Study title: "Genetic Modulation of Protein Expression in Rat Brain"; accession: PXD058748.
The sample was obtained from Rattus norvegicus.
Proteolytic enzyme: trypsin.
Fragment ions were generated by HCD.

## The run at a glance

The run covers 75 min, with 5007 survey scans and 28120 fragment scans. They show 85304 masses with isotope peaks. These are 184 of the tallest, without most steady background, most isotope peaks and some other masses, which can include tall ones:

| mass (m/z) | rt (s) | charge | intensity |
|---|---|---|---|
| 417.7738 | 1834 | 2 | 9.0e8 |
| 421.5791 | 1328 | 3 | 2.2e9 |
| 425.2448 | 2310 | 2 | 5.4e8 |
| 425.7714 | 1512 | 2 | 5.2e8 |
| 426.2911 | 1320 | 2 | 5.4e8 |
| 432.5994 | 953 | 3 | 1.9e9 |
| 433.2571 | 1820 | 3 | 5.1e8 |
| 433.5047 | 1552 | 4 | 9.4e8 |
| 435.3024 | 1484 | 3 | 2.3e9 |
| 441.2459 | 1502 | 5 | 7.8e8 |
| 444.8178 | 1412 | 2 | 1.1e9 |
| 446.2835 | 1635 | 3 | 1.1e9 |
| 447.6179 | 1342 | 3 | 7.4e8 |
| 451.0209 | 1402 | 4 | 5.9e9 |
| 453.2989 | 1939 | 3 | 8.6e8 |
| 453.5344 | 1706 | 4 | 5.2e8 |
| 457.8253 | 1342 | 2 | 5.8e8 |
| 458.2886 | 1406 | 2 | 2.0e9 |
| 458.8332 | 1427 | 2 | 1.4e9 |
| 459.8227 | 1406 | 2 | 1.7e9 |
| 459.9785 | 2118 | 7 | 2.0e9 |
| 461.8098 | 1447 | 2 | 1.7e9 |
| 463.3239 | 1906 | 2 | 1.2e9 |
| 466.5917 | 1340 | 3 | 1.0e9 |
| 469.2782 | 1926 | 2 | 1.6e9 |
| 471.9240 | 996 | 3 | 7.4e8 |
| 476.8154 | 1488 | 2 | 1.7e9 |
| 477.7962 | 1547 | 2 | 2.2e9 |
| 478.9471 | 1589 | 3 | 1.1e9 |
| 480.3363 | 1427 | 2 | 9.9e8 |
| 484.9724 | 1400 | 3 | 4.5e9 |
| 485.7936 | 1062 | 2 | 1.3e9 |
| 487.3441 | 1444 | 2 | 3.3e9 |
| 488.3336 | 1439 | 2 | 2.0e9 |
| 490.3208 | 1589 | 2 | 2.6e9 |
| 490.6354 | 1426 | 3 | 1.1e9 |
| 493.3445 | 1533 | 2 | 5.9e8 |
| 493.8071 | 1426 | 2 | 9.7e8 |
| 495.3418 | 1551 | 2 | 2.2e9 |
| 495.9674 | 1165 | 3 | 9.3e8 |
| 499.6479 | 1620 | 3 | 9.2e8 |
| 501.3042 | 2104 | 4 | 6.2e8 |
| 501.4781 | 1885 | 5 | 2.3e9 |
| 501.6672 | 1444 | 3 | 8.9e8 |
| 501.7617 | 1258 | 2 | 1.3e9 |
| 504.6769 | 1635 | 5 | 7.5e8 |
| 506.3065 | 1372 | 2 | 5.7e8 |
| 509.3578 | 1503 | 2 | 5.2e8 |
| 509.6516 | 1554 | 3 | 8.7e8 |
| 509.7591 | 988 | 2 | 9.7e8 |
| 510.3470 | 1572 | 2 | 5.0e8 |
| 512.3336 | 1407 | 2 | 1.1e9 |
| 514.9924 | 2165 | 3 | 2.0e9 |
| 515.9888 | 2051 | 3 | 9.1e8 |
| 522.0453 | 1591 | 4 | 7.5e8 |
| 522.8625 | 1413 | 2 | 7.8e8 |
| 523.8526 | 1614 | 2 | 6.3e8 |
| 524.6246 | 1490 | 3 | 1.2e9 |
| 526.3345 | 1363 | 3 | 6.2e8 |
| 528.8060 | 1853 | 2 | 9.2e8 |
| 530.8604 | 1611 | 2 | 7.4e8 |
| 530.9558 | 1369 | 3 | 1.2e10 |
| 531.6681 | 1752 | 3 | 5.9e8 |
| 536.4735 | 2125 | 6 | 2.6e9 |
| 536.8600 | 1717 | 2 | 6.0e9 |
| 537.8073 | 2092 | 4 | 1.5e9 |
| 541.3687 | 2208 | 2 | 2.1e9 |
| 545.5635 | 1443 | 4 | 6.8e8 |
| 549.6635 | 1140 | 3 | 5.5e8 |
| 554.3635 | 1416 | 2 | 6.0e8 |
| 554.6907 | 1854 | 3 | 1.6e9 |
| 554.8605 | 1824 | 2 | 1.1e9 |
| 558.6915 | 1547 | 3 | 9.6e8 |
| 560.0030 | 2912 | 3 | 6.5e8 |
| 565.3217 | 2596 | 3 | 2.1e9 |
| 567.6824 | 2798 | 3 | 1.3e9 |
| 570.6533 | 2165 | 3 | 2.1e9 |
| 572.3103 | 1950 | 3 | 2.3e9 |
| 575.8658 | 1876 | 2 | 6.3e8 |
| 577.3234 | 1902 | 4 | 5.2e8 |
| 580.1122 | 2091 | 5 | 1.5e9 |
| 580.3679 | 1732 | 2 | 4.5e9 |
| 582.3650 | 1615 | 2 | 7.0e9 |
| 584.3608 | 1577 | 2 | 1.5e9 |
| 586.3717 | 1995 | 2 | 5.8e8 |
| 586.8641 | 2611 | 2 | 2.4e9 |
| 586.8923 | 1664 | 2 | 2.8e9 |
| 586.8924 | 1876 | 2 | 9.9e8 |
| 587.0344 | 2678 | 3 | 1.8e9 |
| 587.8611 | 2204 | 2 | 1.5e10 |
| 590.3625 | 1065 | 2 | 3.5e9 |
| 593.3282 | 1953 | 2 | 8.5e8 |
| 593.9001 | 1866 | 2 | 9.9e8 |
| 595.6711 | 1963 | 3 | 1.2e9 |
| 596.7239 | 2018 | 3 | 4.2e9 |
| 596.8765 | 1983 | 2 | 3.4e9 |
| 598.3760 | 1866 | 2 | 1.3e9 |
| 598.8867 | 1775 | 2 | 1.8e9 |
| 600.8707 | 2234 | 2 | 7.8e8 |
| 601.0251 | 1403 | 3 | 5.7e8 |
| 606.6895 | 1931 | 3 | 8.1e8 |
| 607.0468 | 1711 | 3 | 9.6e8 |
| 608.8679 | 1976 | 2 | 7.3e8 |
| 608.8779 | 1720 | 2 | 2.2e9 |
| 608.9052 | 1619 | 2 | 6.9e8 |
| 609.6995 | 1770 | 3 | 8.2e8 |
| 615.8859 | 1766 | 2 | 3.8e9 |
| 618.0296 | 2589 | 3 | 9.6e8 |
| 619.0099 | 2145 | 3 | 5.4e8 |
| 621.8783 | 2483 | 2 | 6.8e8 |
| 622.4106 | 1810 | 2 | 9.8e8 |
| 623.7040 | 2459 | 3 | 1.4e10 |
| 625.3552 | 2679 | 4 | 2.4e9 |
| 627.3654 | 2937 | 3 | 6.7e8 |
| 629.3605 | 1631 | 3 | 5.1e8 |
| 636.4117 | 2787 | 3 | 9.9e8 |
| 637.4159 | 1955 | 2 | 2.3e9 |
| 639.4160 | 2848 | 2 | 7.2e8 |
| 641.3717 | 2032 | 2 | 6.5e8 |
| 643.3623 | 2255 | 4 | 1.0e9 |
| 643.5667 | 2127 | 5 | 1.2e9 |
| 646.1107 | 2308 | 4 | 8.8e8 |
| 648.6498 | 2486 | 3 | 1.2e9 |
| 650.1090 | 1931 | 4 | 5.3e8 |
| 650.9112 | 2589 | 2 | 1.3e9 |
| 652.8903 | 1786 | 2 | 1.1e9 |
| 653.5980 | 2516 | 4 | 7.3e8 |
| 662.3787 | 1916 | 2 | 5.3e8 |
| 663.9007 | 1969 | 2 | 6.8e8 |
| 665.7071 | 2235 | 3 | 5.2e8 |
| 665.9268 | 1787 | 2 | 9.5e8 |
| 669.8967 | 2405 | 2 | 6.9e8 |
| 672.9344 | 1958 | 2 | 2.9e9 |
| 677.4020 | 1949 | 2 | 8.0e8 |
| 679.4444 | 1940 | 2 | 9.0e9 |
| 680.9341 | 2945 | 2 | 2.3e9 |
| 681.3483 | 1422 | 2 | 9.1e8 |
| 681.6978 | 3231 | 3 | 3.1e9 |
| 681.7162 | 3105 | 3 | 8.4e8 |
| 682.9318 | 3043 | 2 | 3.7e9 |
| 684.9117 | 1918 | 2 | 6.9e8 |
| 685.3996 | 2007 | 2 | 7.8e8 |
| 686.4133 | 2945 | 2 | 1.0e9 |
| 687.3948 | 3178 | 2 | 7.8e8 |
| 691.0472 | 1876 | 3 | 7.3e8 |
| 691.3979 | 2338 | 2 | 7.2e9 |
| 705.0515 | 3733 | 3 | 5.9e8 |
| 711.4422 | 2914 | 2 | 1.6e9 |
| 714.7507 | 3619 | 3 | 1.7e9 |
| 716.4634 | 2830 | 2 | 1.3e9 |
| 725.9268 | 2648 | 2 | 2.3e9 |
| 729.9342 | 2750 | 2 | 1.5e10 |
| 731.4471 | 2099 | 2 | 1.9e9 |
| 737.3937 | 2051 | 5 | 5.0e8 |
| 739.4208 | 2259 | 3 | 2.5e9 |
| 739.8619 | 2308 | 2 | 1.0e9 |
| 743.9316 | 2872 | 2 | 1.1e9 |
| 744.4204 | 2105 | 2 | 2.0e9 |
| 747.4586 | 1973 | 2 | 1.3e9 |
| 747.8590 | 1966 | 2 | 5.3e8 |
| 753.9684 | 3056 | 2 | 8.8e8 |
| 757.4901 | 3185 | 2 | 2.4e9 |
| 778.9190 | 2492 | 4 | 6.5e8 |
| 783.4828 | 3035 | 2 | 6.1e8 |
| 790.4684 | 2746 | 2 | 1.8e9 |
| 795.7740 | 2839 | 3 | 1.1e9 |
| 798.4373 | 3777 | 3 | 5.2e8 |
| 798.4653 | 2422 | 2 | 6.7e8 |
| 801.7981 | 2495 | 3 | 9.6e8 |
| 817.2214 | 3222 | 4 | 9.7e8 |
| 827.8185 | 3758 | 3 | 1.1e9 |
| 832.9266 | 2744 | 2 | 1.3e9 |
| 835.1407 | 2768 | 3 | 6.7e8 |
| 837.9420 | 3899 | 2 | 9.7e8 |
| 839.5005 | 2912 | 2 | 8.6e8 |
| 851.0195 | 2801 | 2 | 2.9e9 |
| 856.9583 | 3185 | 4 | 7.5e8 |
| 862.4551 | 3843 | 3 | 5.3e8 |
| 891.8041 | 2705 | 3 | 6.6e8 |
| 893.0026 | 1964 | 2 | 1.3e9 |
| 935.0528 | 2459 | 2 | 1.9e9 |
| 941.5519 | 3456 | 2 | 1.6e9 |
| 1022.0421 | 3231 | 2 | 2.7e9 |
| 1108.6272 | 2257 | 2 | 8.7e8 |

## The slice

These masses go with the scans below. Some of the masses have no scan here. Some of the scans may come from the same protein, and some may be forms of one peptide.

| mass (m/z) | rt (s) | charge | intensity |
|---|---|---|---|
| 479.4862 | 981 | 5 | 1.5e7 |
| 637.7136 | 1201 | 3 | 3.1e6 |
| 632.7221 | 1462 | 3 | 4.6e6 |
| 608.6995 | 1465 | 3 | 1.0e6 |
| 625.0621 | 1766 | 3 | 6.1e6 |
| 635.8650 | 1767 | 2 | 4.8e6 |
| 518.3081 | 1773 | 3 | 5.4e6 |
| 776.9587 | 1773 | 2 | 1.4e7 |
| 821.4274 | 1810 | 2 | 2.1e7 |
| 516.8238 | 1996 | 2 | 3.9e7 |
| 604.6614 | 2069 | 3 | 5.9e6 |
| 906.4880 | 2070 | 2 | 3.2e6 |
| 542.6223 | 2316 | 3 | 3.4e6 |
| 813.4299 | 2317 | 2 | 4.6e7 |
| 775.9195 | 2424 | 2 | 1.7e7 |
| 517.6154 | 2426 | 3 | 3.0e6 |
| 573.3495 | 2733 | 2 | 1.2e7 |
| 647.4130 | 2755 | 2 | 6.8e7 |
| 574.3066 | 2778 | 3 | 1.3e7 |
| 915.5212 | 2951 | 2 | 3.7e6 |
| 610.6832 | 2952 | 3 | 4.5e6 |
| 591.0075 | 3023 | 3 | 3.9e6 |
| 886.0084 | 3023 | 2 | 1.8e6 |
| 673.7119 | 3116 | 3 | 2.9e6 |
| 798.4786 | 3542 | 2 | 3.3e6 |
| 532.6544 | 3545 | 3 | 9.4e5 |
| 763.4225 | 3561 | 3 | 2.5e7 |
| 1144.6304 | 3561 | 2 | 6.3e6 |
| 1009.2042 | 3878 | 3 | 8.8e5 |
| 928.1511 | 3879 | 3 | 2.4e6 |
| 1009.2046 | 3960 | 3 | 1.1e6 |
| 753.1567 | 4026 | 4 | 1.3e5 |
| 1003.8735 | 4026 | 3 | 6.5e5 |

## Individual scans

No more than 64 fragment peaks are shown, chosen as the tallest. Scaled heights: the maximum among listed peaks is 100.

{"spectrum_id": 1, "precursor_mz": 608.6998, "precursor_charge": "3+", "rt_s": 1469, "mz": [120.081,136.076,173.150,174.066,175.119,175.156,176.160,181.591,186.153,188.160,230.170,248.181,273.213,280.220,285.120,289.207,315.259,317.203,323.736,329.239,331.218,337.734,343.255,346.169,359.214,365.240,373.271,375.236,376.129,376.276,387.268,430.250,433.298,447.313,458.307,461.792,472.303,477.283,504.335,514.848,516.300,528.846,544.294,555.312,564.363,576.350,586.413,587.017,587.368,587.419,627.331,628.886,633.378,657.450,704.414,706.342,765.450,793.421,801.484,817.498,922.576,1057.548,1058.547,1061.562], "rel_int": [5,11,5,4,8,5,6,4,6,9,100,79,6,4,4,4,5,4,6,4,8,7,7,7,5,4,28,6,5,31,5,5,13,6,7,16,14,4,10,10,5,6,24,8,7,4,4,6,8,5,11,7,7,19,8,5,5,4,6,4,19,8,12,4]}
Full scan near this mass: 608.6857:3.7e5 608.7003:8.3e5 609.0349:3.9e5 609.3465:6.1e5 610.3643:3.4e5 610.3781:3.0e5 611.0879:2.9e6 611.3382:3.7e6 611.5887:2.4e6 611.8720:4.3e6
Assignments: {"whole tag": 230.170, "b2 2+": 337.734, "y1": 376.276, "b3 2+": 387.268, "y2": 433.298, "y3": 504.335, "precursor-CH4SO 3+": 587.368, "y4": 633.378, "y5": 704.414, "y6": 817.498}
Best match: (+229.16)-K(+229.16)SVM(+15.99)SLAEAGK(+229.16), probable, 90%

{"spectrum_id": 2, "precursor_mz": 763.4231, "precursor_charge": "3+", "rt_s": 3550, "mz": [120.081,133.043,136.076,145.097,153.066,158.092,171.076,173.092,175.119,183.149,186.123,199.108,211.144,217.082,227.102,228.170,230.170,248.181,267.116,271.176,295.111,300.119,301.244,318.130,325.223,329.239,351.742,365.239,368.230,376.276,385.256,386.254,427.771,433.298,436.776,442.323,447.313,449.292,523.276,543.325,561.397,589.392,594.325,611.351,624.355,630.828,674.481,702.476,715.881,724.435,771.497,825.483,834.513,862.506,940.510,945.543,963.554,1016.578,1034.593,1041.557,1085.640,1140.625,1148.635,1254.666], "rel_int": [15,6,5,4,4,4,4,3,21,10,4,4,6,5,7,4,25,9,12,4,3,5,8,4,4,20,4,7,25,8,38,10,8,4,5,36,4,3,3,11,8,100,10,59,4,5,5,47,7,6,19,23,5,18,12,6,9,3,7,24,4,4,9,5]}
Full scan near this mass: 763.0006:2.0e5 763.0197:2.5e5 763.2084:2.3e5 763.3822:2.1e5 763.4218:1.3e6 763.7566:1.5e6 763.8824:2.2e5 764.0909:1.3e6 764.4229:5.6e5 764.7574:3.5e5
Assignments: {"immonium F": 120.081, "immonium C(cam)": 133.043, "int(TA-CO)": 145.097, "y1-NH3": 158.092, "int(TA)": 173.092, "y1": 175.119, "int(IP-CO)": 183.149, "int(PE-CO)": 199.108, "int(IP)": 211.144, "int(TD)": 217.082, "int(PE)": 227.102, "whole tag": 230.170, "y2-NH3": 271.176, "int(TDT-H2O)": 300.119, "a1": 301.244, "int(TDT)": 318.130, "b1": 329.239, "y3-NH3": 368.230, "y3": 385.256, "b2": 442.323, "a3": 561.397, "b3": 589.392, "y5-NH3": 594.325, "y5": 611.351, "a4": 674.481, "b4": 702.476, "y6": 724.435, "y7": 825.483, "a5": 834.513, "b5": 862.506, "y8": 940.510, "b6-H2O": 945.543, "b6": 963.554, "b7-H2O": 1016.578, "b7": 1034.593, "y9": 1041.557, "y10": 1140.625, "b8": 1148.635, "y11": 1254.666}
Best match: (+229.16)-VLFIC(+57.02)TANVTDTIPEPLR, secure, 99%

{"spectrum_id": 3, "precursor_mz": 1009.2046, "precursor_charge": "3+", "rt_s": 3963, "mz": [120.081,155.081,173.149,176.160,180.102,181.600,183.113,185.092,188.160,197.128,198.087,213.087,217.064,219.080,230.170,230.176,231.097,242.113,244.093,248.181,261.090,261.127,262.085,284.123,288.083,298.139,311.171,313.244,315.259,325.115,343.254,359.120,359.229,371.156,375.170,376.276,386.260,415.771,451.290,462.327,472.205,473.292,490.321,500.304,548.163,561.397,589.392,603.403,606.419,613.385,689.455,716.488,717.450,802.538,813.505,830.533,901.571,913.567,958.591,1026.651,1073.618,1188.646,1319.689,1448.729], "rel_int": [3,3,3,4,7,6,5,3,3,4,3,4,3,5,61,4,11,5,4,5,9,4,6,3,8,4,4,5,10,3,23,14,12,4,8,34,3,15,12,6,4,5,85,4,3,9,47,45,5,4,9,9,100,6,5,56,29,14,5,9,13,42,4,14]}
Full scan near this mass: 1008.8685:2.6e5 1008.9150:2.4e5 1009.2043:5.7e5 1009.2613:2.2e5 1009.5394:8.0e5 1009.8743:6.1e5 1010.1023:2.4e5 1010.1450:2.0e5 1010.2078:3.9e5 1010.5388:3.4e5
Assignments: {"immonium F": 120.081, "int(TE-H2O)": 213.087, "whole tag": 230.170, "int(TE)": 231.097, "int(AGD)": 244.093, "int(ME)": 261.090, "int(LM(+15.99))": 261.127, "int(M(+15.99)N)": 262.085, "int(GDD)": 288.083, "a1": 315.259, "b1": 343.254, "int(AGDD)": 359.120, "int(LM(+15.99)N)": 375.170, "y1": 376.276, "y5 2+": 415.771, "a2": 462.327, "y2-NH3": 473.292, "b2": 490.321, "a3": 561.397, "b3": 589.392, "y3": 603.403, "a4": 689.455, "y4": 716.488, "b4": 717.450, "a5": 802.538, "b5-NH3": 813.505, "b5": 830.533, "b6": 901.571, "y6-CH4SO": 913.567, "b7": 958.591, "y7-CH4SO": 1026.651, "b8": 1073.618, "b9": 1188.646, "b10": 1319.689, "b11": 1448.729}
Best match: (+229.16)-LFVQLAGDDMEVSATELM(+15.99)NILNK(+229.16), secure, 99%

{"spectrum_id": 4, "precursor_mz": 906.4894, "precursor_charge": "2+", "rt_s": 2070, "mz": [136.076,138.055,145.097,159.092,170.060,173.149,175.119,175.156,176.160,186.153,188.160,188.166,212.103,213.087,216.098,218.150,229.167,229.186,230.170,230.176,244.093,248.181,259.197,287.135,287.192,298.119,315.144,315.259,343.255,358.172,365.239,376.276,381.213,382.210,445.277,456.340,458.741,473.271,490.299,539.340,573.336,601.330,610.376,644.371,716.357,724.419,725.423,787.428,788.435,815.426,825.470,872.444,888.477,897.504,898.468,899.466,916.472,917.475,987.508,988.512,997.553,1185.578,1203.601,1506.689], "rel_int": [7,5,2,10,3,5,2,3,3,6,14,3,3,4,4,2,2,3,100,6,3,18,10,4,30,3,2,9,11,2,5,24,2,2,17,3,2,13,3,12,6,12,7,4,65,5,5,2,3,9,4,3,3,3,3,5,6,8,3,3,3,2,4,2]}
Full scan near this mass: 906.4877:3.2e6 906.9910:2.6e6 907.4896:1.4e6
Assignments: {"immonium Y": 136.076, "immonium W": 159.092, "int(TN)": 216.098, "whole tag": 230.170, "int(QD)": 244.093, "a1": 259.197, "int(ATN)": 287.135, "b1": 287.192, "int(WQ)": 315.144, "int(ATNA)": 358.172, "y1": 376.276, "a2": 445.277, "b2": 473.271, "y2": 539.340, "a3": 573.336, "b3": 601.330, "y3": 610.376, "b4": 716.357, "y4": 724.419, "a5": 787.428, "b5": 815.426, "y5": 825.470, "a6": 888.477, "b6-H2O": 898.468, "b6": 916.472, "b7": 987.508, "b7 13C": 988.512, "y7": 997.553, "b9-NH3": 1185.578}
Best match: (+229.16)-GWQDVTATNAYK(+229.16), secure, 99%

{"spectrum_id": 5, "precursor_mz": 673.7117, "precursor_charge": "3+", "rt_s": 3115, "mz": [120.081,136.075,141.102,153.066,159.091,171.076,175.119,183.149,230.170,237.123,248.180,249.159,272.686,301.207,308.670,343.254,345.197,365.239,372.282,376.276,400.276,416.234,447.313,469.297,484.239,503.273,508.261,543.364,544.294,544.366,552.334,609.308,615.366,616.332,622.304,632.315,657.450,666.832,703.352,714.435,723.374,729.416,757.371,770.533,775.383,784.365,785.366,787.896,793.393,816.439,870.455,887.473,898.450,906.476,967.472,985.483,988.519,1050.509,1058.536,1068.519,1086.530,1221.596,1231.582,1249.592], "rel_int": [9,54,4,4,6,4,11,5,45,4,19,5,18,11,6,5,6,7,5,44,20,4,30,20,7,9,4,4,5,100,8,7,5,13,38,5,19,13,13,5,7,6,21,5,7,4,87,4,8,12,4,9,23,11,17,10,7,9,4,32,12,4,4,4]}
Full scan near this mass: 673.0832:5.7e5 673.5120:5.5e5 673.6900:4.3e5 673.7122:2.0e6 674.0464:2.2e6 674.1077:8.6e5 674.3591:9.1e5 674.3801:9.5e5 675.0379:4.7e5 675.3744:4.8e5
Assignments: {"immonium Y": 136.075, "whole tag": 230.170, "y3 2+": 272.686, "b1": 345.197, "y1": 376.276, "y2": 447.313, "b2": 508.261, "y3": 544.366, "y8-H2O 2+": 552.334, "b4": 622.304, "y4": 657.450, "a5": 757.371, "y5": 770.533, "b5": 785.366, "a6": 870.455, "b6": 898.450, "b7-H2O": 967.472, "b7": 985.483, "a8": 1058.536, "b8-H2O": 1068.519, "b8": 1086.530, "a9": 1221.596, "b9-H2O": 1231.582, "b9": 1249.592}
Best match: (+229.16)-DYGGYLSTYILPAK(+229.16), secure, 99%

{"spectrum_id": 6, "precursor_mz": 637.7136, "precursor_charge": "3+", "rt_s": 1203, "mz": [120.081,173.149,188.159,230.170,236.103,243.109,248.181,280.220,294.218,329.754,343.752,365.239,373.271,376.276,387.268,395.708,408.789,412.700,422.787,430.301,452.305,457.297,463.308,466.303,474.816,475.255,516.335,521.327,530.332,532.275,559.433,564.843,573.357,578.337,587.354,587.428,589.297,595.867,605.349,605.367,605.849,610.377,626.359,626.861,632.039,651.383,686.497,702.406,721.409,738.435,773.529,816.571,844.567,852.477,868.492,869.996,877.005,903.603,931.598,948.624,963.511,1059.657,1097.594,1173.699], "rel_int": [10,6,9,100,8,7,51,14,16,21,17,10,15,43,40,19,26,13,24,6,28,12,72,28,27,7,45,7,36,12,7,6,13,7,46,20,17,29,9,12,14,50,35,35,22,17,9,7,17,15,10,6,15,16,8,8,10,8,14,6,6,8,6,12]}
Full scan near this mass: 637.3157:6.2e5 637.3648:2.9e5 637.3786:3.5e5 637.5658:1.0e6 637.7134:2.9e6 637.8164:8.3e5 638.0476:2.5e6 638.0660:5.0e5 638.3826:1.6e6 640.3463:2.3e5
Assignments: {"immonium F": 120.081, "whole tag": 230.170, "int(QN)": 243.109, "b1 2+": 294.218, "b2 2+": 343.752, "y1": 376.276, "b3 2+": 387.268, "b4 2+": 422.787, "b5-H2O 2+": 457.297, "y2": 463.308, "b5 2+": 466.303, "b6-H2O 2+": 521.327, "b6 2+": 530.332, "a1": 559.433, "b7 2+": 587.354, "b1": 587.428, "y3": 610.377, "precursor-NH3 3+": 632.039, "b8 2+": 651.383, "b2": 686.497, "y4-NH3": 721.409, "y4": 738.435, "b3": 773.529, "a4": 816.571, "b4": 844.567, "y5": 852.477, "a5": 903.603, "b5": 931.598, "y6-NH3": 963.511, "b6": 1059.657, "b7": 1173.699}
Best match: (+229.16)-K(+229.16)VSASQNQFSK(+229.16), secure, 99%

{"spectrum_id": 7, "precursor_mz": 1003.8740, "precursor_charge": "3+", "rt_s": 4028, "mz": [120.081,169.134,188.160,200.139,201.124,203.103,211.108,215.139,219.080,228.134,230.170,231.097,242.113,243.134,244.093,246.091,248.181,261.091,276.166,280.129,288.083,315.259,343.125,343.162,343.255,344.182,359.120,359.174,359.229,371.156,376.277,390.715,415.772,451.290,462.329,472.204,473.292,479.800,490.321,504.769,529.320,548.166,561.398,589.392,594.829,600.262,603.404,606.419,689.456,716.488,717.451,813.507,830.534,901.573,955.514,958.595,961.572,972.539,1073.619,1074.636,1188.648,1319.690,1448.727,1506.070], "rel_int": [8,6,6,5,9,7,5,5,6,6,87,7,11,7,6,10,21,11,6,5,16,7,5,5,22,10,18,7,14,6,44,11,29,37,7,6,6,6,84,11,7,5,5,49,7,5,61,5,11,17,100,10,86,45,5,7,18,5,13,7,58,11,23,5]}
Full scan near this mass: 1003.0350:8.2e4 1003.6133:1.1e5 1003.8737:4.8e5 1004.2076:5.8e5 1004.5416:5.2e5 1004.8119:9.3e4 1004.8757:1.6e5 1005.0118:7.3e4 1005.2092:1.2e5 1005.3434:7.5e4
Against scan 3, this peptide measures about 15.99 Da lighter. The peaks in common include that scan's b8, b9, b10, b11, y1, y3, y4 and y5 2+.
Assignments: {"immonium F": 120.081, "int(VQ-CO)": 200.139, "int(TE-CO)": 203.103, "int(EL-CO)": 215.139, "int(VQ)": 228.134, "whole tag": 230.170, "int(TE)": 231.097, "int(EL)": 243.134, "int(AGD)": 244.093, "int(MN)": 246.091, "int(ME)": 261.091, "int(GDD)": 288.083, "a1": 315.259, "b1": 343.255, "int(TEL)": 344.182, "int(AGDD)": 359.120, "int(LMN)": 359.174, "y1": 376.277, "y5 2+": 415.772, "a2": 462.329, "y2-NH3": 473.292, "b2": 490.321, "y7-NH3 2+": 529.320, "a3": 561.398, "b3": 589.392, "y3": 603.404, "a4": 689.456, "y4": 716.488, "b4": 717.451, "b5-NH3": 813.507, "b5": 830.534, "b6": 901.573, "b7": 958.595, "y6": 961.572, "b8": 1073.619, "b9": 1188.648, "b10": 1319.690, "b11": 1448.727}
Best match: (+229.16)-LFVQLAGDDMEVSATELMNILNK(+229.16), secure, 99%

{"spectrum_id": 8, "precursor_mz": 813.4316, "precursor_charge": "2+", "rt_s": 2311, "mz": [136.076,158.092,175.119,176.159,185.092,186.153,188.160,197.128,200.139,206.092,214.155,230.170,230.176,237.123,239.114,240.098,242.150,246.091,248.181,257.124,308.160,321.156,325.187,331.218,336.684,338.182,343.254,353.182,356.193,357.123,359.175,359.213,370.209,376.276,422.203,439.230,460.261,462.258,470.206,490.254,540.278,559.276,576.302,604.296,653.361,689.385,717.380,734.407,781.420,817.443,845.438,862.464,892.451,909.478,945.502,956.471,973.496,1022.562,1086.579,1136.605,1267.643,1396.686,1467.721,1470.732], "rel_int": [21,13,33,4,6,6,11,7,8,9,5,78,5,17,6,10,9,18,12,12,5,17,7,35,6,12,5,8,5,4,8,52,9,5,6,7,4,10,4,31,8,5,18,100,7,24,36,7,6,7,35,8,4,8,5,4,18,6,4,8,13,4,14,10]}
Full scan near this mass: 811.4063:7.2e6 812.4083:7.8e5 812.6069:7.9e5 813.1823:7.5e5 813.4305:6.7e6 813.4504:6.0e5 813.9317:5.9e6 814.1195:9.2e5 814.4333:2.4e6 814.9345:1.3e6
Assignments: {"immonium Y": 136.076, "y1-NH3": 158.092, "y1": 175.119, "int(IQ-CO)": 214.155, "whole tag": 230.170, "int(IQ)": 242.150, "int(MN)": 246.091, "int(QQ)": 257.124, "y2-NH3": 321.156, "a1": 331.218, "y2": 338.182, "int(NIQ)": 356.193, "int(MNI)": 359.175, "b1": 359.213, "int(IQQ)": 370.209, "y3-NH3": 422.203, "y3": 439.230, "a2": 462.258, "b2": 490.254, "y4": 540.278, "a3": 576.302, "b3": 604.296, "y5": 653.361, "a4": 689.385, "b4": 717.380, "y6": 781.420, "a5": 817.443, "b5": 845.438, "y7-NH3": 892.451, "y7": 909.478, "a6": 945.502, "b6-NH3": 956.471, "b6": 973.496, "y8": 1022.562, "b7": 1086.579, "y9": 1136.605, "y10": 1267.643}
Best match: (+229.16)-EMNIQQLTTYR, secure, 99%

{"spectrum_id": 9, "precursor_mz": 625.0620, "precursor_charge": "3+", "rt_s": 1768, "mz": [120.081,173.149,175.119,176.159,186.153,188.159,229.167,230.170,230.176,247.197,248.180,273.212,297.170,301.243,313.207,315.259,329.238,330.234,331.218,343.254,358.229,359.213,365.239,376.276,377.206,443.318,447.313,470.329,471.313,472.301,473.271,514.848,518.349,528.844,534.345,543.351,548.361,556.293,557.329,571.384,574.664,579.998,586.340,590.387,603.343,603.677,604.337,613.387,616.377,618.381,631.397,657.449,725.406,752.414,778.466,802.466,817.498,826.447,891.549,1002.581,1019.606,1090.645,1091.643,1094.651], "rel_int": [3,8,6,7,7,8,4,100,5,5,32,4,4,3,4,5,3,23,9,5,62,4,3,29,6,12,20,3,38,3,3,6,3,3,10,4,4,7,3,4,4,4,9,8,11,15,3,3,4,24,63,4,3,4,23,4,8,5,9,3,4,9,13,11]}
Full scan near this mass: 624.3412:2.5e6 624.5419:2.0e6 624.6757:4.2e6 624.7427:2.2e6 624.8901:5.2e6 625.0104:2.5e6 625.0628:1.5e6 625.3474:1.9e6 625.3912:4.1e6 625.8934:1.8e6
Assignments: {"whole tag": 230.170, "a1": 315.259, "b1": 343.254, "y1": 376.276, "a2": 443.318, "y2": 447.313, "b2": 471.313, "b4 2+": 472.301, "b5 2+": 528.844, "y3": 548.361, "b3": 586.340, "y6": 817.498}
Best match: (+229.16)-IQDK(+229.16)LPTATAK(+229.16), secure, 99%

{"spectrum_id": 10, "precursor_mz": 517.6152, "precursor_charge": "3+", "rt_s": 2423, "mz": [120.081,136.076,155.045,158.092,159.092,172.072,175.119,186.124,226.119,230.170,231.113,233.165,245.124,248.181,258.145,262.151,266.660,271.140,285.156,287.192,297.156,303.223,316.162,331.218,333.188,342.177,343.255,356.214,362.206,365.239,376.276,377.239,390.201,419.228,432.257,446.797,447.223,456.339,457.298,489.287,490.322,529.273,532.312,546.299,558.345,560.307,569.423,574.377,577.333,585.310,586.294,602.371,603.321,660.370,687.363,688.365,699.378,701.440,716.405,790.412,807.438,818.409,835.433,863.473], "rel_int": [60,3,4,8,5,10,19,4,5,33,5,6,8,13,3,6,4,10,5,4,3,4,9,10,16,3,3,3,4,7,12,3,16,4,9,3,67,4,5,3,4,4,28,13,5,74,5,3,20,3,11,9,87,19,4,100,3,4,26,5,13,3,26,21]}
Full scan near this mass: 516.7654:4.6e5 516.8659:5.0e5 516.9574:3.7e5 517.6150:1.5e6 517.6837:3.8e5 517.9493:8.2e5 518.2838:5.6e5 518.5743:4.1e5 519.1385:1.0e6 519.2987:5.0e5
Assignments: {"immonium F": 120.081, "y1-NH3": 158.092, "int(GN)": 172.072, "y1": 175.119, "whole tag": 230.170, "y2-NH3": 245.124, "int(VAS)": 258.145, "y2": 262.151, "int(GNV)": 271.140, "int(LGN)": 285.156, "y3-NH3": 316.162, "y3": 333.188, "int(GNVA)": 342.177, "a1": 362.206, "b1": 390.201, "a2": 419.228, "y4": 432.257, "b2": 447.223, "y5-NH3": 529.273, "a3": 532.312, "y5": 546.299, "b3": 560.307, "y6-H2O": 585.310, "y6-NH3": 586.294, "y6": 603.321, "a4": 660.370, "b4": 688.365, "y7-NH3": 699.378, "y7": 716.405, "a5": 807.438, "b5-NH3": 818.409, "b5": 835.433, "y8": 863.473}
Best match: (+229.16)-C(+57.02)GLQFLGNVASR, secure, 99%

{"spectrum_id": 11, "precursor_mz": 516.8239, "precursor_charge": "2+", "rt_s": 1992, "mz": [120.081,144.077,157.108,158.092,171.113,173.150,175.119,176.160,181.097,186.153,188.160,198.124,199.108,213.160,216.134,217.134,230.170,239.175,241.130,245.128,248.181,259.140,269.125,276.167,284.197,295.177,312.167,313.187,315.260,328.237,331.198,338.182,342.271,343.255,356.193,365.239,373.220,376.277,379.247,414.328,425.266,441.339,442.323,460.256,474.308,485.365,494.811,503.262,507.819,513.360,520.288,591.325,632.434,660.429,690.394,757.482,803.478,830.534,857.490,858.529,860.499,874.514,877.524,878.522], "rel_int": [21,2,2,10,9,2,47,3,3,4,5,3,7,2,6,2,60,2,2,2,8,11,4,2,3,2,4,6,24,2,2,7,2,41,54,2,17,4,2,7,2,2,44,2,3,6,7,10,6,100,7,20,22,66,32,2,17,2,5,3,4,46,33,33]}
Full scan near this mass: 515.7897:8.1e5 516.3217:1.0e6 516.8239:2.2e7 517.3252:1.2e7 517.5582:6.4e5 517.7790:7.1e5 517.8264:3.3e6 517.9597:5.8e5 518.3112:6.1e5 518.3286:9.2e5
Assignments: {"immonium F": 120.081, "y1-H2O": 157.108, "y1-NH3": 158.092, "int(VA)": 171.113, "y1": 175.119, "int(PT-H2O)": 181.097, "int(PT)": 199.108, "int(FP-CO)": 217.134, "whole tag": 230.170, "int(FP)": 245.128, "y2-NH3": 259.140, "y2": 276.167, "a1": 315.260, "b1": 343.255, "y3-NH3": 356.193, "y3": 373.220, "a2": 414.328, "b2": 442.323, "a3": 485.365, "y4-NH3": 503.262, "precursor-H2O 2+": 507.819, "b3": 513.360, "y4": 520.288, "y5": 591.325, "a4": 632.434, "b4": 660.429, "y6": 690.394, "b5": 757.482, "a6": 830.534, "b6": 858.529}
Best match: (+229.16)-LVAFPTR, secure, 99%

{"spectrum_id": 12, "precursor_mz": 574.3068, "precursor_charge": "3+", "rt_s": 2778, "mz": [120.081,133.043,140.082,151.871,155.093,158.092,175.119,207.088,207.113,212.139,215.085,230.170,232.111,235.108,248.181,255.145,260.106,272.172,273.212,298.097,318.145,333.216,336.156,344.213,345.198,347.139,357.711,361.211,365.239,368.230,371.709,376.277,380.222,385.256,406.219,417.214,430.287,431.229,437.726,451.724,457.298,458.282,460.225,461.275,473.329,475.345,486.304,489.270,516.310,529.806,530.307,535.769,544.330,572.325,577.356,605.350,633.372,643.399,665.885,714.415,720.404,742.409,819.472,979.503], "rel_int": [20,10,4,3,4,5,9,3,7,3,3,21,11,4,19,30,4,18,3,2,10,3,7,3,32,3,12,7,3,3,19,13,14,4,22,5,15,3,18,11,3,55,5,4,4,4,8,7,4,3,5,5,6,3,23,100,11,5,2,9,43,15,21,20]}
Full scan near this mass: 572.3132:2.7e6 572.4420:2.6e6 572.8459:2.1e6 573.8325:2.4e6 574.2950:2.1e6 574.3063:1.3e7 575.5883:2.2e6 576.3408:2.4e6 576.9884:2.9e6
Assignments: {"immonium F": 120.081, "immonium C(cam)": 133.043, "y1-NH3": 158.092, "y1": 175.119, "int(SF-CO)": 207.113, "whole tag": 230.170, "int(C(+57.02)V-CO)": 232.111, "int(SF)": 235.108, "y2-NH3": 255.145, "int(C(+57.02)V)": 260.106, "y2": 272.172, "int(HC(+57.02))": 298.097, "int(SFT-H2O)": 318.145, "int(SFT)": 336.156, "b1": 345.198, "int(C(+57.02)VS)": 347.139, "y3-NH3": 368.230, "b4 2+": 371.709, "y3": 385.256, "a2": 430.287, "b5 2+": 451.724, "b2": 458.282, "y4": 486.304, "b7-H2O 2+": 535.769, "a3": 577.356, "b3": 605.350, "y5": 633.372, "a4": 714.415, "y6": 720.404, "b4": 742.409, "y7": 819.472, "y8": 979.503}
Best match: (+229.16)-DLFHC(+57.02)VSFTIPR, favoured, 65%; (+229.16)-DLFHC(+57.02)VSFTLPR, outside chance, 35%
I/L variants: identical fragment masses.

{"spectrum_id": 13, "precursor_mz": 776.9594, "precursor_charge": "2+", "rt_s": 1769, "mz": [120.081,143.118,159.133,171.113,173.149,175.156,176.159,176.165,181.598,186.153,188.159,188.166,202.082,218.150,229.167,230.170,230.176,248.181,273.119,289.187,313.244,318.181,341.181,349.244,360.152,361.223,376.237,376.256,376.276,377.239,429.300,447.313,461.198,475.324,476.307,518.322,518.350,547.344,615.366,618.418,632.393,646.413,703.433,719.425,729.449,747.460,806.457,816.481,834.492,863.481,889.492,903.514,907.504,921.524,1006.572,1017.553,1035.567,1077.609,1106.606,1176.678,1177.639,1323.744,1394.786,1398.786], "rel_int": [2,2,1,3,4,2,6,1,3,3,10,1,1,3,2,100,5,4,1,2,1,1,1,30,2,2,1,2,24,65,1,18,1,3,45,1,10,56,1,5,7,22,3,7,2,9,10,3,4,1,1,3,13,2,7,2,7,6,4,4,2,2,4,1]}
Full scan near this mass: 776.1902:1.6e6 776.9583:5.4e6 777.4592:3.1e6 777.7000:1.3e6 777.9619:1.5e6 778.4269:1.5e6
Assignments: {"immonium F": 120.081, "int(VA-CO)": 143.118, "int(VA)": 171.113, "int(SN)": 202.082, "whole tag": 230.170, "int(SNA)": 273.119, "a1": 349.244, "int(SSNA)": 360.152, "y1": 376.276, "b1": 377.239, "y2-H2O": 429.300, "y2": 447.313, "b2": 476.307, "y3": 518.350, "b3": 547.344, "y4-NH3": 615.366, "a4": 618.418, "y4": 632.393, "b4": 646.413, "y5": 719.425, "b5-H2O": 729.449, "b5": 747.460, "y6": 806.457, "b6-H2O": 816.481, "b6": 834.492, "y7-H2O": 889.492, "b7-H2O": 903.514, "y7": 907.504, "b7": 921.524, "y8": 1006.572, "b8-H2O": 1017.553, "b8": 1035.567, "y9": 1077.609, "b9": 1106.606, "y10": 1176.678, "b10": 1177.639}
Best match: (+229.16)-FVAVTSSNAAK(+229.16), secure, 99%

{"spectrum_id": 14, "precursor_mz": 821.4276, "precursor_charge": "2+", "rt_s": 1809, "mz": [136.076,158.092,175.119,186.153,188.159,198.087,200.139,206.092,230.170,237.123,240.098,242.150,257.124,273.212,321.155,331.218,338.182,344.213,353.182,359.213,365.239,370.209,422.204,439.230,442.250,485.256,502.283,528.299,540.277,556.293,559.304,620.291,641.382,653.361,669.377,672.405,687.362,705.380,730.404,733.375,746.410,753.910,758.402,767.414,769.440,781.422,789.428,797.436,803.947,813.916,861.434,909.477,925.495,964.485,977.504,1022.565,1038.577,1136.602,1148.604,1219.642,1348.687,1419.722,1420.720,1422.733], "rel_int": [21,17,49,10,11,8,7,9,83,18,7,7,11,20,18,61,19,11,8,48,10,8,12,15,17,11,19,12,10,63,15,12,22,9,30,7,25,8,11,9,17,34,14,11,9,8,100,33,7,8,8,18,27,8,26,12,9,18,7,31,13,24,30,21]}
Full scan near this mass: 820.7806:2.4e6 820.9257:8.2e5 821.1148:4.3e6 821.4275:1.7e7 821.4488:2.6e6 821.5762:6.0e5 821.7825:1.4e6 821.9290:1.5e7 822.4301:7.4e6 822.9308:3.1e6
Against scan 8, this peptide measures about 15.99 Da heavier. Recurring here: that scan's y2, y3, y4, y5, y6, y7, y8 and y9. Shifted by that mass: scan 8's b3 to 620.291, b4 to 733.375, b5 to 861.434.
Assignments: {"immonium Y": 136.076, "y1-NH3": 158.092, "y1": 175.119, "whole tag": 230.170, "y2-NH3": 321.155, "a1": 331.218, "y2": 338.182, "b1": 359.213, "int(IQQ)": 370.209, "y3-NH3": 422.204, "y3": 439.230, "b2-CH4SO": 442.250, "y4": 540.277, "b3-CH4SO": 556.293, "b3": 620.291, "y5": 653.361, "b4-CH4SO": 669.377, "a4": 705.380, "b4": 733.375, "y6": 781.422, "precursor-CH4SO 2+": 789.428, "b5-CH4SO": 797.436, "b5": 861.434, "y7": 909.477, "b6-CH4SO": 925.495, "y8": 1022.565, "b7-CH4SO": 1038.577, "y9": 1136.602, "y10-CH4SO": 1219.642}
Best match: (+229.16)-EM(+15.99)NIQQLTTYR, secure, 99%

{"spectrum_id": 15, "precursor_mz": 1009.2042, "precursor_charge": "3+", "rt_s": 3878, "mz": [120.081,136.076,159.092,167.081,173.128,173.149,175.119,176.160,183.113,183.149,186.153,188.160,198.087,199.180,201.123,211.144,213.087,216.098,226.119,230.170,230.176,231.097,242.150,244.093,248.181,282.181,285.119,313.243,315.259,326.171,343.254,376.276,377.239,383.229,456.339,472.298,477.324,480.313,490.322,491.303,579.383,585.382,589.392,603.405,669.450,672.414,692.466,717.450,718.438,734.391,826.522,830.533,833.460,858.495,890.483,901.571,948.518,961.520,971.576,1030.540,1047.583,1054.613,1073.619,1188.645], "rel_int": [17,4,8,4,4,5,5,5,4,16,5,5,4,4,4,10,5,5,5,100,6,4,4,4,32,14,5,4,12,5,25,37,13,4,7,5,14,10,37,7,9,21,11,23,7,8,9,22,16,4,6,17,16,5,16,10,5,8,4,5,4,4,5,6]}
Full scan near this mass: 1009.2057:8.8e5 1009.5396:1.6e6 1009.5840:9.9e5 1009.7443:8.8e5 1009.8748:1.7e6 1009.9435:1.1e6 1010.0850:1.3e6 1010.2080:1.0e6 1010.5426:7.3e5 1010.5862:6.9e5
The same precursor as scan 3. Shared peaks include scan 3's b3, b4, b5, b6, b8, b9, y1 and y3.
Assignments: {"immonium F": 120.081, "whole tag": 230.170, "int(LAG)": 242.150, "int(AGD)": 244.093, "a1": 315.259, "b1": 343.254, "y1": 376.276, "b2": 490.322, "b3": 589.392, "y3": 603.405, "b4": 717.450, "b5": 830.533, "b6": 901.571, "b8": 1073.619, "b9": 1188.645}
Best match: (+229.16)-LFVQLAGDDMEVSATELM(+15.99)NILNK(+229.16), uncertain, 60%; (+229.16)-LFVQLAGDDM(+15.99)EVSATELMNILNK(+229.16), outside chance, 30%
The peaks do not settle the modification site.

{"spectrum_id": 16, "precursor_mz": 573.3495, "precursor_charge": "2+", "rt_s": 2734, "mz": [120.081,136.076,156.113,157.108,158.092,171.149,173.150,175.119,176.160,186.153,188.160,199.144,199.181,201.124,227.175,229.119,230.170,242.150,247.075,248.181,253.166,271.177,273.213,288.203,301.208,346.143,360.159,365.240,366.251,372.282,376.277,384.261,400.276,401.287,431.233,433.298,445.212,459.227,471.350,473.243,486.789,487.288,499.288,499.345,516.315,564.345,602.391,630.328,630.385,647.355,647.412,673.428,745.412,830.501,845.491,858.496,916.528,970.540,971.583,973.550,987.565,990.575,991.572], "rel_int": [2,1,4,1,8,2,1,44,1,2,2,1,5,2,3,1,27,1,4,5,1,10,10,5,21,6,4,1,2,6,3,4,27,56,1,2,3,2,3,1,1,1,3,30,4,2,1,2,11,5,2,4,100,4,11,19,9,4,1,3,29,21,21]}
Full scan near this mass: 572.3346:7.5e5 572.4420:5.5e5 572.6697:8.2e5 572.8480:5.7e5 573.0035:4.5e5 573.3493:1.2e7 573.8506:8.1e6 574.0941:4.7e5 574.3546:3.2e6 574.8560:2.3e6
Assignments: {"y1-H2O": 157.108, "y1-NH3": 158.092, "int(VV-CO)": 171.149, "y1": 175.119, "int(VV)": 199.144, "int(LL-CO)": 199.181, "int(DL-CO)": 201.124, "int(LL)": 227.175, "int(DL)": 229.119, "whole tag": 230.170, "int(MD)": 247.075, "y2-NH3": 271.177, "a1": 273.213, "y2": 288.203, "b1": 301.208, "int(VMD)": 346.143, "int(MDL)": 360.159, "a2": 372.282, "y3-NH3": 384.261, "b2": 400.276, "y3": 401.287, "int(VVMD)": 445.212, "int(VMDL)": 459.227, "a3": 471.350, "int(MDLL)": 473.243, "y4-NH3": 499.288, "b3": 499.345, "y4": 516.315, "precursor-H2O 2+": 564.345, "a4": 602.391, "y5-NH3": 630.328, "b4": 630.385, "y5": 647.355, "b5": 745.412, "a6": 830.501, "y7": 845.491, "b6": 858.496, "b7": 971.583}
Best match: (+229.16)-AVVMDLLR, secure, 99%

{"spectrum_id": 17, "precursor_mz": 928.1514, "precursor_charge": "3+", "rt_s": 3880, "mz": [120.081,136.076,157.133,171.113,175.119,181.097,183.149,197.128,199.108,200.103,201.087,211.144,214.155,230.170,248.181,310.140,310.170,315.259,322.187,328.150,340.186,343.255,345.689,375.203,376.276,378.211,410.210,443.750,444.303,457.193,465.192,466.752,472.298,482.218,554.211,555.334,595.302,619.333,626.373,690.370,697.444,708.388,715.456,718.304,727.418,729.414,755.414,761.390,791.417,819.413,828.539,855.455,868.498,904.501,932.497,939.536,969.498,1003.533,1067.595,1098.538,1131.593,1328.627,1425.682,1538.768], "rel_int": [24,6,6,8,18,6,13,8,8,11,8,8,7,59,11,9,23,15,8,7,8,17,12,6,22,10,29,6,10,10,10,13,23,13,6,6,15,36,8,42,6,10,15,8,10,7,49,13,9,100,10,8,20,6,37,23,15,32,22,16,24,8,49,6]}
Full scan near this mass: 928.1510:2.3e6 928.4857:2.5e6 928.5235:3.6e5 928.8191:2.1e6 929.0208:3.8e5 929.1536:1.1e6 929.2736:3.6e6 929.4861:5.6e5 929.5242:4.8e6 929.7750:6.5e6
Assignments: {"immonium F": 120.081, "int(PT-CO)": 171.113, "y1": 175.119, "int(PT-H2O)": 181.097, "int(LP-CO)": 183.149, "int(PT)": 199.108, "int(AQ)": 200.103, "int(AE)": 201.087, "int(LP)": 211.144, "whole tag": 230.170, "int(PTE-H2O)": 310.140, "a1": 315.259, "y2": 322.187, "int(PTE)": 328.150, "b1": 343.255, "int(NFL)": 375.203, "a2": 444.303, "int(PTEE)": 457.193, "y3-NH3": 465.192, "b2": 472.298, "y3": 482.218, "b3-CH4SO": 555.334, "y4": 595.302, "b3": 619.333, "b4-CH4SO": 626.373, "b4": 690.370, "y5": 708.388, "int(PTEENF)": 718.304, "b5-CH4SO": 755.414, "a5": 791.417, "b5": 819.413, "y6": 855.455, "b6-CH4SO": 868.498, "a6": 904.501, "b6": 932.497, "b7-CH4SO": 939.536, "y7": 969.498, "b7": 1003.533, "b8-CH4SO": 1067.595, "y8": 1098.538, "b8": 1131.593, "y10": 1328.627, "y11": 1425.682, "y12": 1538.768}
Best match: (+229.16)-IEM(+15.99)AELAQILPTEENFLLC(+57.02)FR, secure, 99%

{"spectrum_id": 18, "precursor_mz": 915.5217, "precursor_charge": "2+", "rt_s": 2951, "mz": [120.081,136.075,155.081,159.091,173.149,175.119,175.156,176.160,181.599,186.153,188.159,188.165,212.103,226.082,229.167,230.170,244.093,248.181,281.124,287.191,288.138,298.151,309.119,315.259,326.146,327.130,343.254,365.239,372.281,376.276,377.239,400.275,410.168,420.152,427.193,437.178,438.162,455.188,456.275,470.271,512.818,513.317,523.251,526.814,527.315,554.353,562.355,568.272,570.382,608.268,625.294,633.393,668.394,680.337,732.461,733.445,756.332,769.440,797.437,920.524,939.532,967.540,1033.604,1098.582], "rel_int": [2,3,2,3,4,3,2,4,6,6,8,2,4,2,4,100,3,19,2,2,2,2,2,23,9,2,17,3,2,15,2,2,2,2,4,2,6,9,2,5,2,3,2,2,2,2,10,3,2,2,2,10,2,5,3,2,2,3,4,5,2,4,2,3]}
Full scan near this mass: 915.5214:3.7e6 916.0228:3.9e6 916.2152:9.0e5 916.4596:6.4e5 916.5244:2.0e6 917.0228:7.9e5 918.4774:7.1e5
Assignments: {"immonium W": 159.091, "int(PGG)": 212.103, "whole tag": 230.170, "int(GMV)": 288.138, "a1": 315.259, "int(PGGN)": 326.146, "b1": 343.254, "y1": 376.276, "int(PGGNE)": 455.188, "b4": 554.353, "y2": 562.355, "int(PGGNEI)": 568.272, "y3": 633.393, "b5": 668.394, "y4": 732.461, "a6": 769.440, "b6": 797.437, "y6": 920.524, "b8": 967.540, "y7": 1033.604, "b9": 1098.582}
Best match: (+229.16)-LPGGNEIGMVAWK(+229.16), secure, 99%

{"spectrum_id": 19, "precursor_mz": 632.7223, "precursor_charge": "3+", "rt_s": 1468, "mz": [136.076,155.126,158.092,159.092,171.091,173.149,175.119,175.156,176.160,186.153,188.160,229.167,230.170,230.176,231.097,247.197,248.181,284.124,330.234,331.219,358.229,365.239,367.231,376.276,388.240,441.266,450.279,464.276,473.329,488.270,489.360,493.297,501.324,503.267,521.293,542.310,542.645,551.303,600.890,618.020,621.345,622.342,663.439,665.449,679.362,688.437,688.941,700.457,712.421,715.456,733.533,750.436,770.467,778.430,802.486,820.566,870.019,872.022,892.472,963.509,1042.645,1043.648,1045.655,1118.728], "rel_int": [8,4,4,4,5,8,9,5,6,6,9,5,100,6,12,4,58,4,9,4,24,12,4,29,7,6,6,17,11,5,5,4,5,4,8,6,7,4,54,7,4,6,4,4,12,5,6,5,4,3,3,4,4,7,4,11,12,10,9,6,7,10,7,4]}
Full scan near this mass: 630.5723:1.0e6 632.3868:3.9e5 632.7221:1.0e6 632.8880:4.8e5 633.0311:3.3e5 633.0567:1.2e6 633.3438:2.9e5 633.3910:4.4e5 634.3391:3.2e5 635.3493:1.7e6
Assignments: {"immonium Y": 136.076, "whole tag": 230.170, "a1": 330.234, "b1": 358.229, "y1": 376.276, "a2": 493.297, "b2": 521.293, "y7-NH3 2+": 600.890, "b3": 622.342, "b4": 679.362, "y9 2+": 688.437, "y9 2+ 13C": 688.941, "y2": 733.533, "a5": 750.436, "b5": 778.430, "y3": 820.566, "b6": 892.472, "b7": 963.509, "y6": 1118.728}
Best match: (+229.16)-QYTGVNAISK(+229.16)K(+229.16), secure, 99%

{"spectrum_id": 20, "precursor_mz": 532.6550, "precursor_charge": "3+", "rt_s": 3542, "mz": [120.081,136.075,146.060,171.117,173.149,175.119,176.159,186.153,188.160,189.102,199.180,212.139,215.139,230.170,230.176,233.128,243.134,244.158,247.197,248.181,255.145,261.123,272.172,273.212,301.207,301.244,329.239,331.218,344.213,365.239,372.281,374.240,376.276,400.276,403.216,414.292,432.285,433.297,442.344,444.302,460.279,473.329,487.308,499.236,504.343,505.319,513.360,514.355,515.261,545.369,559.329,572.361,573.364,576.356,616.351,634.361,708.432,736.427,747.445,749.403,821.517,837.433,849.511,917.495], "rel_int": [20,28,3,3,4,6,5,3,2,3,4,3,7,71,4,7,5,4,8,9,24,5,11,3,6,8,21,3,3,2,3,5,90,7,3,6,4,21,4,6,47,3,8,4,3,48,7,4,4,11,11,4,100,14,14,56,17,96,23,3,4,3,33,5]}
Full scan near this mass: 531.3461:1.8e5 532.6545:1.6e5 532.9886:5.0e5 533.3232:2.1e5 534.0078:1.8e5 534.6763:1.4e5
Assignments: {"immonium Y": 136.075, "int(LE-CO)": 215.139, "whole tag": 230.170, "int(LE)": 243.134, "y2-H2O 2+": 244.158, "a1": 301.244, "b1": 329.239, "y1": 376.276, "a2": 432.285, "b2": 460.279, "y2-H2O": 487.308, "y2": 505.319, "a3": 545.369, "b3": 573.364, "y3-H2O": 616.351, "y3": 634.361, "a4": 708.432, "b4": 736.427, "y4": 747.445, "a5": 821.517, "b5": 849.511}
Best match: (+229.16)-VMLYLLEEK(+229.16), secure, 99%

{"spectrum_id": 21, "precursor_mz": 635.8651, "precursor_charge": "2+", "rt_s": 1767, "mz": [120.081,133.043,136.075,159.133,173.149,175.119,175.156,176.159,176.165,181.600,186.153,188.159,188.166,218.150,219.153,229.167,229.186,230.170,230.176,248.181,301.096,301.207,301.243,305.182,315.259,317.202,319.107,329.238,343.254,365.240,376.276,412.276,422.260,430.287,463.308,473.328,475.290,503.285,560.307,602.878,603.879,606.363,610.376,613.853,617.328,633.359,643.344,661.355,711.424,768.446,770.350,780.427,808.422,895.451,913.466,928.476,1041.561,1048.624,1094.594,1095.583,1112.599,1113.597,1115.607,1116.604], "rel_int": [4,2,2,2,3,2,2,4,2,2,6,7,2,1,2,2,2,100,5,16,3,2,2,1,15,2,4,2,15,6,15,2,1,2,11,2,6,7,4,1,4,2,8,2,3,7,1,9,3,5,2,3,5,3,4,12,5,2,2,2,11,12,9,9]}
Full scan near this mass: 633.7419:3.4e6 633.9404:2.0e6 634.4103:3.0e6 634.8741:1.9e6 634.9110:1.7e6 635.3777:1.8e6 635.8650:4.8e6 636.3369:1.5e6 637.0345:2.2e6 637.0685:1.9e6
Assignments: {"immonium F": 120.081, "immonium C(cam)": 133.043, "whole tag": 230.170, "int(C(+57.02)GT-H2O)": 301.096, "a1": 315.259, "int(C(+57.02)GT)": 319.107, "b1": 343.254, "y1": 376.276, "y2": 463.308, "a2": 475.290, "b2": 503.285, "b3": 560.307, "y3": 610.376, "a4": 633.359, "b4-H2O": 643.344, "b4": 661.355, "y4": 711.424, "y5": 768.446, "a5": 780.427, "b5": 808.422, "b6": 895.451, "y6": 928.476}
Best match: (+229.16)-LC(+57.02)GTFSK(+229.16), secure, 99%

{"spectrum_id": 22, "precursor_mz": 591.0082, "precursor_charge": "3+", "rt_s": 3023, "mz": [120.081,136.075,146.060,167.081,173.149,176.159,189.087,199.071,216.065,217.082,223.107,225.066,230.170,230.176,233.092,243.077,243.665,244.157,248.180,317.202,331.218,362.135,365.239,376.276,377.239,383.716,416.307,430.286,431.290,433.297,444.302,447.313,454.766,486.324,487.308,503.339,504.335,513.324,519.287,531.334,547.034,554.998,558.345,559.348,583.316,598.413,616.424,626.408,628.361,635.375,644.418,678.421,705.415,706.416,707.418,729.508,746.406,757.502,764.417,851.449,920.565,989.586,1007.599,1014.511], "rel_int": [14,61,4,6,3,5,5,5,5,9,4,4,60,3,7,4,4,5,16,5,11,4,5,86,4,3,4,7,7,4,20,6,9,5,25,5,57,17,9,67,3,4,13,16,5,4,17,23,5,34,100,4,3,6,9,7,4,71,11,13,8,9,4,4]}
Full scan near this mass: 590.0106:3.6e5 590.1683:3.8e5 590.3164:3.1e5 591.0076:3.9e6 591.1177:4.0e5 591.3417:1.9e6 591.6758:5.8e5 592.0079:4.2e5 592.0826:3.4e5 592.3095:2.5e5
Assignments: {"immonium Y": 136.075, "int(SE-CO)": 189.087, "int(SE-H2O)": 199.071, "int(SE)": 217.082, "whole tag": 230.170, "y2-NH3 2+": 244.157, "b1": 331.218, "y1": 376.276, "a2": 416.307, "b2": 444.302, "y2-H2O": 486.324, "y2-NH3": 487.308, "a3": 503.339, "y2": 504.335, "b3-H2O": 513.324, "b3": 531.334, "a4": 616.424, "b4-H2O": 626.408, "y3": 635.375, "b4": 644.418, "a5": 729.508, "y4-H2O": 746.406, "b5": 757.502, "y4": 764.417, "y5": 851.449, "b6": 920.565, "b7-H2O": 989.586, "b7": 1007.599, "y6": 1014.511}
Best match: (+229.16)-TLSLLYSEMQK(+229.16), secure, 99%

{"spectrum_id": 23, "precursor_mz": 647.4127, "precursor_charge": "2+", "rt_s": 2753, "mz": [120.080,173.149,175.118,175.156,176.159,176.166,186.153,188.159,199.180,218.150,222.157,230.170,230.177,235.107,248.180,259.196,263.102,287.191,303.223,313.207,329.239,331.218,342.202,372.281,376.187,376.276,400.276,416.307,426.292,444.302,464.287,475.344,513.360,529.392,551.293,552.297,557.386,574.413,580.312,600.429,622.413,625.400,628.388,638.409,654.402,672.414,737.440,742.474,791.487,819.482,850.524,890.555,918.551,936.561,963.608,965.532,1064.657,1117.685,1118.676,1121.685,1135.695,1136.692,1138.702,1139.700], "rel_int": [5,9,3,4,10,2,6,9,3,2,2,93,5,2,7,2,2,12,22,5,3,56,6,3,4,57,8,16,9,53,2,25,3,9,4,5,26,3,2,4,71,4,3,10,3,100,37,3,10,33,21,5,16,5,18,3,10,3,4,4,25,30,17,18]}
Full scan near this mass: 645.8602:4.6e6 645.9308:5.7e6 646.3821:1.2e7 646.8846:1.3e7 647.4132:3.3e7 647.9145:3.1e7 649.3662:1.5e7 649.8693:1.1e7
Assignments: {"immonium F": 120.080, "whole tag": 230.170, "int(DF-CO)": 235.107, "int(DF)": 263.102, "a1": 303.223, "b1": 331.218, "int(LID)": 342.202, "int(IDF)": 376.187, "y1": 376.276, "a2": 416.307, "b2-H2O": 426.292, "b2": 444.302, "y2": 475.344, "a3": 529.392, "b3": 557.386, "y3": 622.413, "precursor-H2O 2+": 638.409, "b4-H2O": 654.402, "b4": 672.414, "y4": 737.440, "a5": 791.487, "b5": 819.482, "y5": 850.524, "a6": 890.555, "b6": 918.551, "y6": 963.608}
Best match: (+229.16)-TLIDFVK(+229.16), secure, 99%

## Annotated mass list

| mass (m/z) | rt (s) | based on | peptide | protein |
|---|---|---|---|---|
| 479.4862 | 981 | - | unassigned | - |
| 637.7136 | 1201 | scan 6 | (+229.16)-K(+229.16)VSASQNQFSK(+229.16) | Itgam |
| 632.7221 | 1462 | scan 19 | (+229.16)-QYTGVNAISK(+229.16)K(+229.16) | Actr3 |
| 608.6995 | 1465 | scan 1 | (+229.16)-K(+229.16)SVM(+15.99)SLAEAGK(+229.16) | Calb2 |
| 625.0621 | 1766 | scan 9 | (+229.16)-IQDK(+229.16)LPTATAK(+229.16) | Dpp6 |
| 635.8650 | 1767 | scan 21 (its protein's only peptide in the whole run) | (+229.16)-LC(+57.02)GTFSK(+229.16) | Smg1 (rests on one peptide) |
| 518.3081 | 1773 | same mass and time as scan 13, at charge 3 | (+229.16)-FVAVTSSNAAK(+229.16) | Dpysl5 |
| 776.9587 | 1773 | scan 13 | (+229.16)-FVAVTSSNAAK(+229.16) | Dpysl5 |
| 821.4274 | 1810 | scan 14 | (+229.16)-EM(+15.99)NIQQLTTYR | Calb2 |
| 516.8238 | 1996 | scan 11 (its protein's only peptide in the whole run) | (+229.16)-LVAFPTR | Get1 (rests on one peptide) |
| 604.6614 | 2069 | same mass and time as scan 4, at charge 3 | (+229.16)-GWQDVTATNAYK(+229.16) | Tpd52 |
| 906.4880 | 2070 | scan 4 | (+229.16)-GWQDVTATNAYK(+229.16) | Tpd52 |
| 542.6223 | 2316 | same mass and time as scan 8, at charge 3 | (+229.16)-EMNIQQLTTYR | Calb2 |
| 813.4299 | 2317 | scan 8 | (+229.16)-EMNIQQLTTYR | Calb2 |
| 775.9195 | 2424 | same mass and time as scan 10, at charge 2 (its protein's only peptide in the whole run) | (+229.16)-C(+57.02)GLQFLGNVASR | Atxn10 (rests on one peptide) |
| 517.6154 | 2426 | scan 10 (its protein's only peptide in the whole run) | (+229.16)-C(+57.02)GLQFLGNVASR | Atxn10 (rests on one peptide) |
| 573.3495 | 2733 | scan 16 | (+229.16)-AVVMDLLR | Acaca |
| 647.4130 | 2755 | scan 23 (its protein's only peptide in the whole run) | (+229.16)-TLIDFVK(+229.16) | Scg3 (rests on one peptide) |
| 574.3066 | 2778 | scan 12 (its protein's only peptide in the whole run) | (+229.16)-DLFHC(+57.02)VSFTIPR (I or L uncertain) | A1i3 (rests on one peptide) |
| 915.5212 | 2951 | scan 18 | (+229.16)-LPGGNEIGMVAWK(+229.16) | Acaca |
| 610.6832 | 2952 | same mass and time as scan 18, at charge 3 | (+229.16)-LPGGNEIGMVAWK(+229.16) | Acaca |
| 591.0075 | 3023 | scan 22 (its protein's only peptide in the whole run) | (+229.16)-TLSLLYSEMQK(+229.16) | Ostm1 (rests on one peptide) |
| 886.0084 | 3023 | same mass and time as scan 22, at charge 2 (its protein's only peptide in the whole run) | (+229.16)-TLSLLYSEMQK(+229.16) | Ostm1 (rests on one peptide) |
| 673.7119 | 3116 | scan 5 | (+229.16)-DYGGYLSTYILPAK(+229.16) | Dpp6 |
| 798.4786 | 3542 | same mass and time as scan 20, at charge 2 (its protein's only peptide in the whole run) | (+229.16)-VMLYLLEEK(+229.16) | Hap1 (rests on one peptide) |
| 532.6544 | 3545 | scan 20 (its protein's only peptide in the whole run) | (+229.16)-VMLYLLEEK(+229.16) | Hap1 (rests on one peptide) |
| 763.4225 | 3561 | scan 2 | (+229.16)-VLFIC(+57.02)TANVTDTIPEPLR | Lonp1 |
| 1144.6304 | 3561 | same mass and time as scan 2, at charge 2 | (+229.16)-VLFIC(+57.02)TANVTDTIPEPLR | Lonp1 |
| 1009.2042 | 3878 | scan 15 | (+229.16)-LFVQLAGDDMEVSATELM(+15.99)NILNK(+229.16) (site uncertain) | Capns1 |
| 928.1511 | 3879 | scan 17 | (+229.16)-IEM(+15.99)AELAQILPTEENFLLC(+57.02)FR | Calb2 |
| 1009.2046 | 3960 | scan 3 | (+229.16)-LFVQLAGDDMEVSATELM(+15.99)NILNK(+229.16) | Capns1 |
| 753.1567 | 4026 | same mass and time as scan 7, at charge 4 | (+229.16)-LFVQLAGDDMEVSATELMNILNK(+229.16) | Capns1 |
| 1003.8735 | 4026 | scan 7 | (+229.16)-LFVQLAGDDMEVSATELMNILNK(+229.16) | Capns1 |

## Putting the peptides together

- Scans 1, 8, 14 and 17: 3 peptides of Calretinin (Calb2, P47728). These scans cover residues 83-103 and 234-255 of its 271 residues.
- Scans 5 and 9: 2 peptides of A-type potassium channel modulatory protein DPP6 (Dpp6, P46101). These scans cover residues 706-719 and 843-853 of its 859 residues.
- Scans 16 and 18: 2 peptides of Acetyl-CoA carboxylase 1 (Acaca, P11497). These scans cover residues 984-991 and 1650-1662 of its 2345 residues.